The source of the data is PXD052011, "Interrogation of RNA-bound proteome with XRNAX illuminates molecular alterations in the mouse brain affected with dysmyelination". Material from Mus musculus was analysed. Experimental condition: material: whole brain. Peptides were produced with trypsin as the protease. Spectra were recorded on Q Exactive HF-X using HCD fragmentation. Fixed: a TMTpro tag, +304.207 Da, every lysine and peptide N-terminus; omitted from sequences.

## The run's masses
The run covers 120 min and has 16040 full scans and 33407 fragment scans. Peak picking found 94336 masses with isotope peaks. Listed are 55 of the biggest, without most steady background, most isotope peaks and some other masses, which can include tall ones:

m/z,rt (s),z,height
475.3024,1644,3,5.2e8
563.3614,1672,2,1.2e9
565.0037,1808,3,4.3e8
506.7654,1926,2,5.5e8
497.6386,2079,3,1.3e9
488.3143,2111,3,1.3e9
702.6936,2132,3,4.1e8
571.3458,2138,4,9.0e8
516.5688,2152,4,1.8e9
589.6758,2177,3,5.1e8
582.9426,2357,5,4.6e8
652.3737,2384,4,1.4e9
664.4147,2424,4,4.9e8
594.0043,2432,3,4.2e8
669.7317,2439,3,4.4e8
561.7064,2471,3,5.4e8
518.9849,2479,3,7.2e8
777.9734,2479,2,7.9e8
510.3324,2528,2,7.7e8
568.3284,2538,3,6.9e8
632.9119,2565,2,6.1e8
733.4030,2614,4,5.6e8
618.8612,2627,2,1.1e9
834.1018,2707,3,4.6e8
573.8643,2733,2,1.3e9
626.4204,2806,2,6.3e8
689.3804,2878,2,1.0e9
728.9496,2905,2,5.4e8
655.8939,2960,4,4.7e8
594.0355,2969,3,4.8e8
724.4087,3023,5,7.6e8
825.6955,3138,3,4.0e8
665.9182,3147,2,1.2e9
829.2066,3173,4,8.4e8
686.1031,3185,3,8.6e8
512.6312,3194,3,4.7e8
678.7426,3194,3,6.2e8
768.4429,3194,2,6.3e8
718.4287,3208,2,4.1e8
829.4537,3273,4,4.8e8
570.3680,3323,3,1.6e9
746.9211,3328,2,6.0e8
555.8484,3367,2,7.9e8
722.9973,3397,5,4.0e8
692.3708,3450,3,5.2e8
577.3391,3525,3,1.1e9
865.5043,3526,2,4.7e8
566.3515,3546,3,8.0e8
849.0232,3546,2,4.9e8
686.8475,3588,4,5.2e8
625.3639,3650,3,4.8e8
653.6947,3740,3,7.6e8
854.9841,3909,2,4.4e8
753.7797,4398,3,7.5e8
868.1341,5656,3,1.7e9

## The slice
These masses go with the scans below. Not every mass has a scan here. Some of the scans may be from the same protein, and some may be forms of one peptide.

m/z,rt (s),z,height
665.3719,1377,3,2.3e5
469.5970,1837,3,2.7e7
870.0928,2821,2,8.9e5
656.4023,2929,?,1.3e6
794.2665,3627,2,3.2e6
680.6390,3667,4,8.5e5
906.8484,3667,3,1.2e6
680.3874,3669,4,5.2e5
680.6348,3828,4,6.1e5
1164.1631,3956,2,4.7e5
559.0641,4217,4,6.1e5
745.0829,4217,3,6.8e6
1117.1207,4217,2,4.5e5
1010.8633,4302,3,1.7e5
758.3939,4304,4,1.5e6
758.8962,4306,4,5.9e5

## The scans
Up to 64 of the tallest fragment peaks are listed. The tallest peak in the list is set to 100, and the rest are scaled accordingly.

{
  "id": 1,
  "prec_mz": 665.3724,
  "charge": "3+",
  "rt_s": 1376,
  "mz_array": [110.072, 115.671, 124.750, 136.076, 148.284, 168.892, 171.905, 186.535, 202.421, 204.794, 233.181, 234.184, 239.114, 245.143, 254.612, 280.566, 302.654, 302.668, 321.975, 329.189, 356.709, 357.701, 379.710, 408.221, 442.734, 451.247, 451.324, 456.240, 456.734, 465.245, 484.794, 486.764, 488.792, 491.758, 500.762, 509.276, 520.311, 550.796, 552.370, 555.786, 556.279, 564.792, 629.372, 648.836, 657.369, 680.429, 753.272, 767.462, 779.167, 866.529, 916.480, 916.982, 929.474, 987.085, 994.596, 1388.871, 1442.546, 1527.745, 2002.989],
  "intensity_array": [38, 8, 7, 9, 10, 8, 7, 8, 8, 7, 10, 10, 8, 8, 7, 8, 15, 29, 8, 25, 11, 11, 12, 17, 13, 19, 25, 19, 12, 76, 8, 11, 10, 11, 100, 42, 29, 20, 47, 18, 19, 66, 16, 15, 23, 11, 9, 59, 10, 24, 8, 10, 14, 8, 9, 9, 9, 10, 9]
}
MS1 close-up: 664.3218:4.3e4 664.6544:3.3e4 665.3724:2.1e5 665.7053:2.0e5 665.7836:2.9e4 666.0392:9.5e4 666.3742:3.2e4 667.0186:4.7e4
Peaks accounted for: immonium H (110.072), HT internal (239.114), b_3²⁺ (329.189), b_4²⁺ (379.710), b_5²⁺ (408.221), y_1 (451.324), b_6-H2O²⁺ (456.240), b_6-NH3²⁺ (456.734), b_6²⁺ (465.245), y_6-H2O²⁺ (488.792), b_7-H2O²⁺ (491.758), b_7²⁺ (500.762), b_2 (520.311), y_2 (552.370), b_8-H2O²⁺ (555.786), b_8-NH3²⁺ (556.279), b_8²⁺ (564.792), a_3 (629.372), b_10-H2O²⁺ (648.836), b_3 (657.369), y_3 (680.429), y_4 (767.462), y_5 (866.529), b_6 (929.474), y_6 (994.596)
Top candidate: SQHTGNAQVSQTK 99%
From: ATP-dependent RNA helicase DDX1 (Ddx1, Q91VR5)

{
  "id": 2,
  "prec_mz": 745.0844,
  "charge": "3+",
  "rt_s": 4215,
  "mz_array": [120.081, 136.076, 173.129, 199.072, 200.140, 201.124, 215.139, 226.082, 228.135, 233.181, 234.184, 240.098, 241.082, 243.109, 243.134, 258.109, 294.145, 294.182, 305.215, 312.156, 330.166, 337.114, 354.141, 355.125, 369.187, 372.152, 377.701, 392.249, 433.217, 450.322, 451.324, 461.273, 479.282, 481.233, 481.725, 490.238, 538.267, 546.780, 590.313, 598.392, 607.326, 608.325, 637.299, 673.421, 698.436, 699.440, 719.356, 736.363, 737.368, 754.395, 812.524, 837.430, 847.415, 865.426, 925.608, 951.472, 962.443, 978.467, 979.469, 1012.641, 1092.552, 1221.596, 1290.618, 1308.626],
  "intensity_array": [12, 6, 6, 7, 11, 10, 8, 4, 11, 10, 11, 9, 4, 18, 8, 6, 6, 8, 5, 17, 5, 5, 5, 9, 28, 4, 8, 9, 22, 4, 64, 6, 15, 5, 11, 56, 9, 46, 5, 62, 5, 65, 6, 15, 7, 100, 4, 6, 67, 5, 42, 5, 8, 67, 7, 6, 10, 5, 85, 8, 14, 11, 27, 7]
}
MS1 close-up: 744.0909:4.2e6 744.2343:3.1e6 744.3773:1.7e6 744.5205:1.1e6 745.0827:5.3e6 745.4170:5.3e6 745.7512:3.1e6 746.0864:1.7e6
Peaks accounted for: immonium F (120.081), SL-CO internal (173.129), NL-CO internal (200.140), SL internal (201.124), IT internal (215.139), NL internal (228.135), EQ-H2O internal (240.098), QN internal (243.109), LE internal (243.134), EQ internal (258.109), cleaved tag (305.215), LES-H2O internal (312.156), LES internal (330.166), EQN-H2O internal (354.141), EQN internal (372.152), b_1 (392.249), y_1 (451.324), b_2-H2O (461.273), b_2 (479.282), b_3-H2O (590.313), y_2 (598.392), b_3 (608.325), y_3 (699.440), b_4-H2O (719.356), b_4 (737.368), y_4 (812.524), a_5 (837.430), b_5-H2O (847.415), b_5 (865.426), y_5 (925.608), a_6 (951.472), b_6-NH3 (962.443), b_6 (979.469), y_6 (1012.641), b_7 (1092.552), b_8 (1221.596), b_9-H2O (1290.618), b_9 (1308.626)
Top candidate: SSEEQNLESLITFK 99%
From: Nestin (Nes, Q6P5H2)

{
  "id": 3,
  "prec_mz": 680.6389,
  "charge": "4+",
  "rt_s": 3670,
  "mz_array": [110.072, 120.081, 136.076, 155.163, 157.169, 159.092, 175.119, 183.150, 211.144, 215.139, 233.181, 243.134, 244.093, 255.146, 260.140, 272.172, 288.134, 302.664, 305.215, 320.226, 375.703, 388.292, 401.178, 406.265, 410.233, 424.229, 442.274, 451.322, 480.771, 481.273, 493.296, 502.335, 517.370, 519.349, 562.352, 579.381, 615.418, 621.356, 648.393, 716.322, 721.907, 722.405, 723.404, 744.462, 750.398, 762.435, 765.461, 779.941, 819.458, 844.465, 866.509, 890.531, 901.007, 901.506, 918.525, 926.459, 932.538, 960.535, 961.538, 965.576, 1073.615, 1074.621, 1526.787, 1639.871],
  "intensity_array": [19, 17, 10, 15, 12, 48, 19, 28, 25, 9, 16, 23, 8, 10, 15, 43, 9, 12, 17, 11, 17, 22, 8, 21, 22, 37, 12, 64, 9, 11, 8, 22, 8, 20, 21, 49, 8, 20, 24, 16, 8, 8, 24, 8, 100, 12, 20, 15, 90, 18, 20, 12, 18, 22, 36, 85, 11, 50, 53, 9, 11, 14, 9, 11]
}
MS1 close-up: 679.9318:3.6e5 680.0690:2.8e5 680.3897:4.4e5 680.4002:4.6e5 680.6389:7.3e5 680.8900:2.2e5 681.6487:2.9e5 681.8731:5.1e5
Peaks accounted for: y_1 (175.119), y_2-NH3 (255.146), y_2 (272.172), cleaved tag (305.215), b_1 (406.265), b_2 (519.349), b_3 (648.393), y_6 (716.322), y_10²⁺ (723.404), b_4 (762.435), y_11²⁺ (779.941), b_5 (819.458), y_12²⁺ (844.465), a_6 (890.531), y_13²⁺ (901.007), b_6-NH3 (901.506), b_6 (918.525), y_8 (926.459)
Top candidate: TLENGVLELSKPLGEEEPR with an M+1 precursor 99%
From: Nestin (Nes, Q6P5H2)

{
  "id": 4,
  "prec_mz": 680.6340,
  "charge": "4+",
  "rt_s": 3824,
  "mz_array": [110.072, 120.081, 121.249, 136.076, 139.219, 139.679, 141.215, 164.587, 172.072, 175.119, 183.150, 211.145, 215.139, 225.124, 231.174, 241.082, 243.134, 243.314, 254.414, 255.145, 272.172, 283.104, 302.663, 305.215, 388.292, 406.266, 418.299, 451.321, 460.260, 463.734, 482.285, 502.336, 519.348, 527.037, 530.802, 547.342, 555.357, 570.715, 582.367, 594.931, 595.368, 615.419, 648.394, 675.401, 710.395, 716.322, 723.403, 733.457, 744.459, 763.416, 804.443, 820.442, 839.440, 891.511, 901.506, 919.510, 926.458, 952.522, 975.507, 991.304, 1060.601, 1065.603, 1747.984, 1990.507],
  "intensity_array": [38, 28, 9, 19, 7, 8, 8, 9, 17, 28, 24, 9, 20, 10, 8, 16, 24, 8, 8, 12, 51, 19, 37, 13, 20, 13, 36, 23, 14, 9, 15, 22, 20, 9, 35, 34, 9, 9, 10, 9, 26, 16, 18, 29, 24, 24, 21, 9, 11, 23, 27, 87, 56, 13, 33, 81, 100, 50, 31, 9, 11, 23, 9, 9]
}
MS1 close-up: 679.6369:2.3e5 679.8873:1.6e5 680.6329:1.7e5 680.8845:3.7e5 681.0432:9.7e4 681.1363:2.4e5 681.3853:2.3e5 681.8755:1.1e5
Peaks accounted for: y_1 (175.119), y_2-NH3 (255.145), y_2 (272.172), cleaved tag (305.215), b_1 (406.266), y_8²⁺ (463.734), b_2 (519.348), b_3 (648.394), y_6 (716.322), y_10²⁺ (723.403), b_4 (763.416), b_5 (820.442), a_6 (891.511), b_6-H2O (901.506), b_6 (919.510), y_8 (926.458)
Top candidate: TLEN[Deamidated]GVLELSKPLGEEEPR 99%
From: Nestin (Nes, Q6P5H2)

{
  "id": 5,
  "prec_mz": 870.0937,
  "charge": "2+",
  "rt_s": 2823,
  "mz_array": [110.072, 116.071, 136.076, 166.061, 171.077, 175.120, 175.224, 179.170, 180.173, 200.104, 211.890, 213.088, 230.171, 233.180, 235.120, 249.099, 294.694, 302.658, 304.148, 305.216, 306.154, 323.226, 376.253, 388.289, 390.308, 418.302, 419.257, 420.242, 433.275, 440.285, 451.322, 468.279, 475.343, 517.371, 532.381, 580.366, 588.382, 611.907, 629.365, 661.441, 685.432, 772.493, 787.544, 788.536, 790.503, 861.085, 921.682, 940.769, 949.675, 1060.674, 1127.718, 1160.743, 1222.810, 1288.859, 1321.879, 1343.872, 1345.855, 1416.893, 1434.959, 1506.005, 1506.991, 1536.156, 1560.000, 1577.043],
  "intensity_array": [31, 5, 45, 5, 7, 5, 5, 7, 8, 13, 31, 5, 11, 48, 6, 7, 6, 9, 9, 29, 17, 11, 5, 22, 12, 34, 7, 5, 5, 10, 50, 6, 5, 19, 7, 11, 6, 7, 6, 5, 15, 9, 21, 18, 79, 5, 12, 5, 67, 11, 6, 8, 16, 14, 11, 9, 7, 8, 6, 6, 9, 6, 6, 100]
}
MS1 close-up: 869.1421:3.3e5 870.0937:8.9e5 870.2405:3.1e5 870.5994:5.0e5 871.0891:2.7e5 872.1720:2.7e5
Peaks accounted for: cleaved tag (305.216), a_1 (390.308), b_1 (418.302), y_1 (451.322), b_2 (517.371), y_2 (580.366), y_5²⁺ (611.907), y_6²⁺ (661.441), y_4-H2O (772.493), y_4 (790.503), precursor-H2O²⁺ (861.085), a_3 (921.682), b_3 (949.675), y_5 (1222.810), b_6 (1288.859), y_6 (1321.879)
Top candidate: IVKPLEK 90%
From: Nestin (Nes, Q6P5H2)

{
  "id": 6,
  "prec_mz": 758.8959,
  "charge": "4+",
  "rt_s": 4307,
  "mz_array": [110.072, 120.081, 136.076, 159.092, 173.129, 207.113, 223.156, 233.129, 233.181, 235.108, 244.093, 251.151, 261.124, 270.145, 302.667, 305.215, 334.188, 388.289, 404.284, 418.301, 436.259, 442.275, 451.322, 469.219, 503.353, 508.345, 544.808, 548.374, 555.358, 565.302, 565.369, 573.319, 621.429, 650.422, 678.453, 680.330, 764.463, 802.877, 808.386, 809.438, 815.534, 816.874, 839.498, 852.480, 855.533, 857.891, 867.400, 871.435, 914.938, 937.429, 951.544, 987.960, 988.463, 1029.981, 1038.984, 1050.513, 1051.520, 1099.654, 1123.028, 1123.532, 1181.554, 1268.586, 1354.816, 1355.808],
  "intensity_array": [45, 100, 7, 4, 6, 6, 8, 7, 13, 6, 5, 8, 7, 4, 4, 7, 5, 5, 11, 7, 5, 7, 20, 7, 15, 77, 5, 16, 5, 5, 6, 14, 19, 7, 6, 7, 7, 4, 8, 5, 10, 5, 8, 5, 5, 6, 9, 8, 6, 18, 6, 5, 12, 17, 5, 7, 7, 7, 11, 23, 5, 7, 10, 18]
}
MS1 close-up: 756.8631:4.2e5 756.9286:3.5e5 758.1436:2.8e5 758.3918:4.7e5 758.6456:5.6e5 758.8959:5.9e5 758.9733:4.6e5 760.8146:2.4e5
Peaks accounted for: immonium H (110.072), immonium F (120.081), SF-CO internal (207.113), SF internal (235.108), DQ internal (244.093), cleaved tag (305.215), b_1 (436.259), y_1 (451.322), y_2 (508.345), b_2 (565.302), y_3 (621.429), b_3 (680.330), b_4 (808.386), y_5 (855.533), b_12-H2O²⁺ (857.891), b_13-NH3²⁺ (914.938), b_5 (937.429), b_14²⁺ (987.960), b_14²⁺ isotope (988.463), b_15-NH3²⁺ (1029.981), b_6 (1050.513), b_6 isotope (1051.520), b_17-NH3²⁺ (1123.028), b_17-NH3²⁺ isotope (1123.532), b_7 (1181.554), b_8 (1268.586)
Top candidate: MEDQELMSPEHTLETVSFLGK with an M+3 precursor 99%
From: Nestin (Nes, Q6P5H2)

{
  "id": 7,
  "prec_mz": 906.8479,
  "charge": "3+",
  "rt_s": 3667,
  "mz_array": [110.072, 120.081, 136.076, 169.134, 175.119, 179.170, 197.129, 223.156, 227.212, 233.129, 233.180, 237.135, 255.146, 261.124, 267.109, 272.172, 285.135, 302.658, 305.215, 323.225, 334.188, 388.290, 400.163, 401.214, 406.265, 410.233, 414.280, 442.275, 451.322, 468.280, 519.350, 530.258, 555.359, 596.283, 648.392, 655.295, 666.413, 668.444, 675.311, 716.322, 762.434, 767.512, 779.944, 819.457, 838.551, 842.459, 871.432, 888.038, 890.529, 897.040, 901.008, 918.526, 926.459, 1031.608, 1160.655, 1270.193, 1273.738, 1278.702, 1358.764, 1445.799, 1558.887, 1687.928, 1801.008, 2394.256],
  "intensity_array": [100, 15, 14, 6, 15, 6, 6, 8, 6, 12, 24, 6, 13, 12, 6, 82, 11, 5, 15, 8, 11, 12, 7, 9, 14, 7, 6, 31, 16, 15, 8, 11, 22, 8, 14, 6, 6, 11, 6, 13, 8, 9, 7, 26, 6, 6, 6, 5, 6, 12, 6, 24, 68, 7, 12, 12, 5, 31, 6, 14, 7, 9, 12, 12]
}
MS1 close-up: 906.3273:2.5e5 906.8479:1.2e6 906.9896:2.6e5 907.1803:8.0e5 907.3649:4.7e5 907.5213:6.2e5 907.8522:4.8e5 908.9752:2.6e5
Compared with scan 4, the neutral mass is about 0.99 Da lighter. Shared peaks include that scan's b_1, b_2, b_3, y_1, y_2, y_6 and y_8. Moved by the same mass: scan 4's b_4 to 762.434, b_5 to 819.457, b_6 to 918.526.
Peaks accounted for: y_1 (175.119), y_2-NH3 (255.146), y_2 (272.172), cleaved tag (305.215), y_3 (401.214), b_1 (406.265), b_2 (519.350), y_4 (530.258), b_3 (648.392), PLGEEE internal (655.295), y_6 (716.322), b_4 (762.434), y_11²⁺ (779.944), b_5 (819.457), b_11-H2O²⁺ (888.038), a_6 (890.529), b_11²⁺ (897.040), y_13²⁺ (901.008), b_6 (918.526), y_8 (926.459), b_7 (1031.608), b_8 (1160.655), b_9 (1273.738), y_9 (1358.764), y_10 (1445.799), y_11 (1558.887), y_12 (1687.928), y_13 (1801.008)
Top candidate: TLENGVLELSKPLGEEEPR 99%
From: Nestin (Nes, Q6P5H2)

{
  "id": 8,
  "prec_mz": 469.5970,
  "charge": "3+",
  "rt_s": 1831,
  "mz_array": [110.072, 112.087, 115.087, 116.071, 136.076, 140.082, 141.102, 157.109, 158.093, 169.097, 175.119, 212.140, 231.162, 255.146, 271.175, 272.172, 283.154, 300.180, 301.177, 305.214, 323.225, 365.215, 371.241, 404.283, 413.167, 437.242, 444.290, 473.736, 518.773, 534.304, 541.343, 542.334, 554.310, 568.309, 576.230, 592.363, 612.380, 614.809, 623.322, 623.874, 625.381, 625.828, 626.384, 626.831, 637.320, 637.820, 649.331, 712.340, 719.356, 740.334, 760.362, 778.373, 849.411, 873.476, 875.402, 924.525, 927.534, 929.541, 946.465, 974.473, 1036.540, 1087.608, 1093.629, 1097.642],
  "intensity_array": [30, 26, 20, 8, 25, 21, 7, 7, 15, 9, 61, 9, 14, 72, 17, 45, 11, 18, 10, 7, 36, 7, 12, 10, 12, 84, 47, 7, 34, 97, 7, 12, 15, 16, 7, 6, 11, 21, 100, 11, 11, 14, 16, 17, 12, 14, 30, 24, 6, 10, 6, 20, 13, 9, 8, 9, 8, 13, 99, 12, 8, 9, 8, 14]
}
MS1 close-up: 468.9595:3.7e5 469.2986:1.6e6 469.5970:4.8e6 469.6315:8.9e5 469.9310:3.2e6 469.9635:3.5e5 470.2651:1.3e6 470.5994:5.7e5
Peaks accounted for: immonium R-NH3 (112.087), immonium Y (136.076), PA-CO internal (141.102), y_1-H2O (157.109), y_1-NH3 (158.093), PA internal (169.097), y_1 (175.119), b_1²⁺ (231.162), y_2-NH3 (255.146), b_2-NH3²⁺ (271.175), y_2 (272.172), cleaved tag (305.214), y_3 (371.241), PAED internal (413.167), b_5²⁺ (437.242), y_8²⁺ (473.736), b_6²⁺ (518.773), y_4 (534.304), b_2-NH3 (541.343), b_7²⁺ (568.309), PAEDY internal (576.230), b_3-NH3 (612.380), y_5 (649.331), y_6-H2O (760.362), y_6 (778.373), y_7 (849.411), b_5 (873.476), y_8 (946.465), b_6 (1036.540)
Top candidate: RPAEDYVPR 99%
From: Transcription elongation factor A protein-like 3 (Tceal3, Q8R0A5) (or a close relative)

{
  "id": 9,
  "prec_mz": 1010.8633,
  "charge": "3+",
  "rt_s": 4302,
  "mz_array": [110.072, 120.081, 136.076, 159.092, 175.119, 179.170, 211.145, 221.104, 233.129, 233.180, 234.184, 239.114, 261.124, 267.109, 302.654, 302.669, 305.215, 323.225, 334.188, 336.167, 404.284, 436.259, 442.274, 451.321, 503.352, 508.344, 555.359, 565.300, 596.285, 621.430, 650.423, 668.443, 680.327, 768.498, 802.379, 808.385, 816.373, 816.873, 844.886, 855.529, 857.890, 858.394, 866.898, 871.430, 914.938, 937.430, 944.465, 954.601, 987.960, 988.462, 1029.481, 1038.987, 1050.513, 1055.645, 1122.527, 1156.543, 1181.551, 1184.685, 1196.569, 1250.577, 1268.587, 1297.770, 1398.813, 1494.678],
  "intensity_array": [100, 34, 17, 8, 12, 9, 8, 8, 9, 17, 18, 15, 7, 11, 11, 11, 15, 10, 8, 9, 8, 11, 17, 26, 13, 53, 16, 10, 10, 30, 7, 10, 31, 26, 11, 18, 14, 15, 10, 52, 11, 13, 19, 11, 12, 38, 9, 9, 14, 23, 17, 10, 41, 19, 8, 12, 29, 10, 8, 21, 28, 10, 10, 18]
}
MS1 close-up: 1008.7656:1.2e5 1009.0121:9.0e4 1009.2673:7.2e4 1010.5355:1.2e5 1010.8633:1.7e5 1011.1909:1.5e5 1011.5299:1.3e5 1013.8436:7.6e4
Peaks accounted for: immonium H (110.072), immonium F (120.081), HT-H2O internal (221.104), HT internal (239.114), EH internal (267.109), cleaved tag (305.215), b_1 (436.259), y_1 (451.321), y_2 (508.344), b_2 (565.300), y_3 (621.430), b_3 (680.327), y_4 (768.498), b_4 (808.385), b_11²⁺ (816.373), b_11²⁺ isotope (816.873), y_5 (855.529), b_12-H2O²⁺ (857.890), b_12-NH3²⁺ (858.394), b_12²⁺ (866.898), b_13-NH3²⁺ (914.938), b_5 (937.430), y_6 (954.601), b_14²⁺ (987.960), b_14²⁺ isotope (988.462), b_15-H2O²⁺ (1029.481), b_6 (1050.513), y_7 (1055.645), b_17-H2O²⁺ (1122.527), b_7 (1181.551), y_8 (1184.685), b_18-NH3²⁺ (1196.569), b_8-H2O (1250.577), b_8 (1268.587), y_9 (1297.770), y_10 (1398.813), b_10 (1494.678)
Top candidate: MEDQELMSPEHTLETVSFLGK with an M+1 precursor 99%
From: Nestin (Nes, Q6P5H2)

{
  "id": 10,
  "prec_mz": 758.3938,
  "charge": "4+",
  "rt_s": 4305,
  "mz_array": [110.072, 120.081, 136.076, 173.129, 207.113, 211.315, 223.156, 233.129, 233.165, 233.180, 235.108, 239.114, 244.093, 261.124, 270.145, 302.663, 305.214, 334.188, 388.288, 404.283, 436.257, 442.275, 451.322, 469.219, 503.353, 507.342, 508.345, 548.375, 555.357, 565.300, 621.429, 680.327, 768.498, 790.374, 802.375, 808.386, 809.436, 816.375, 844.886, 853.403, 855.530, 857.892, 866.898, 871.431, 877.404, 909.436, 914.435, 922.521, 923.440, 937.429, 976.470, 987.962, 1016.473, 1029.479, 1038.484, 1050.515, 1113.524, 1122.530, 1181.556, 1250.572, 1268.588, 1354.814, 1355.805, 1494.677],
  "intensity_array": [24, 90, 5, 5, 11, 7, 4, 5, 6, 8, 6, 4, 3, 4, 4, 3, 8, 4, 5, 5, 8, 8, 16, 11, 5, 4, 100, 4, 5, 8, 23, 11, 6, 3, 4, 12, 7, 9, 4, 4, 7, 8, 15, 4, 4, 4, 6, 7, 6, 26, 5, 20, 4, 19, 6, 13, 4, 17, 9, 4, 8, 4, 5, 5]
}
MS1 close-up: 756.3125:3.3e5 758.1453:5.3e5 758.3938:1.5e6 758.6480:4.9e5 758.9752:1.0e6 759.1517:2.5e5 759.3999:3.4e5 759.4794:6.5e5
Peaks accounted for: immonium H (110.072), immonium F (120.081), SF-CO internal (207.113), SF internal (235.108), HT internal (239.114), DQ internal (244.093), cleaved tag (305.214), b_1 (436.257), y_1 (451.322), y_2 (508.345), b_2 (565.300), y_3 (621.429), b_3 (680.327), y_4 (768.498), b_4-H2O (790.374), b_4 (808.386), b_11²⁺ (816.375), y_5 (855.530), b_12-H2O²⁺ (857.892), b_12²⁺ (866.898), a_5 (909.436), b_13-H2O²⁺ (914.435), b_13²⁺ (923.440), b_5 (937.429), b_14²⁺ (987.962), b_15-H2O²⁺ (1029.479), b_15²⁺ (1038.484), b_6 (1050.515), b_17-H2O²⁺ (1122.530), b_7 (1181.556), b_8-H2O (1250.572), b_8 (1268.588), b_10 (1494.677)
Top candidate: MEDQELMSPEHTLETVSFLGK with an M+1 precursor 99%
From: Nestin (Nes, Q6P5H2)

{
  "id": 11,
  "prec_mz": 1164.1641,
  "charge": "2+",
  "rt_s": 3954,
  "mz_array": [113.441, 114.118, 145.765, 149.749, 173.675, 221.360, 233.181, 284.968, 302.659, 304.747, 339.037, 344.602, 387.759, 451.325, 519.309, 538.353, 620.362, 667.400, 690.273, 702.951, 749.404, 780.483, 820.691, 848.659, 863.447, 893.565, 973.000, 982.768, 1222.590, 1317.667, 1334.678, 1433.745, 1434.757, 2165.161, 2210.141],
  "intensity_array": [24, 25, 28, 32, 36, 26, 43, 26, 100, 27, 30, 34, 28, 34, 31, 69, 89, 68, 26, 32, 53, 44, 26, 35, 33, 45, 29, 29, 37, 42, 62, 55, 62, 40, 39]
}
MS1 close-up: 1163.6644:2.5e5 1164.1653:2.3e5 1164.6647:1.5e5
Peaks accounted for: y_1 (451.325), y_2 (538.353), b_3 (620.362), y_3 (667.400), b_4 (749.404), y_4 (780.483), b_5 (863.447), y_5 (893.565), b_9-NH3 (1317.667), b_9 (1334.678), b_10 (1433.745), b_10 isotope (1434.757)
Top candidate: SLDENQETIVLLESK with an M+1 precursor 99%
From: Nestin (Nes, Q6P5H2)

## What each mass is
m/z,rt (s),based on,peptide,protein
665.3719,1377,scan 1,SQHTGNAQVSQTK,Ddx1
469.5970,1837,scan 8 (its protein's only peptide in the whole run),RPAEDYVPR,Tceal3 (or a close relative) (rests on one peptide)
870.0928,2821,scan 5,IVKPLEK,Nes
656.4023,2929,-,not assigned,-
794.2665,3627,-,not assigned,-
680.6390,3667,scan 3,TLENGVLELSKPLGEEEPR with an M+1 precursor,Nes
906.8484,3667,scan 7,TLENGVLELSKPLGEEEPR,Nes
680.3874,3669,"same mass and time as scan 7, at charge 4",TLENGVLELSKPLGEEEPR,Nes
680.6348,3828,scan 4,TLEN[Deamidated]GVLELSKPLGEEEPR,Nes
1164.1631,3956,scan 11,SLDENQETIVLLESK with an M+1 precursor,Nes
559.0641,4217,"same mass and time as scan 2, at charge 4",SSEEQNLESLITFK,Nes
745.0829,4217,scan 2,SSEEQNLESLITFK,Nes
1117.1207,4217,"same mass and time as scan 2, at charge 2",SSEEQNLESLITFK,Nes
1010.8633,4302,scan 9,MEDQELMSPEHTLETVSFLGK with an M+1 precursor,Nes
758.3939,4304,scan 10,MEDQELMSPEHTLETVSFLGK with an M+1 precursor,Nes
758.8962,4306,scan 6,MEDQELMSPEHTLETVSFLGK with an M+3 precursor,Nes

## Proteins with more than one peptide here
- Scans 2, 3, 4, 5, 6, 7, 9, 10 and 11: 5 peptides of Nestin (Nes, Q6P5H2). These scans cover residues 597-636, 644-657, 841-855 and 872-878 of its 1864 residues.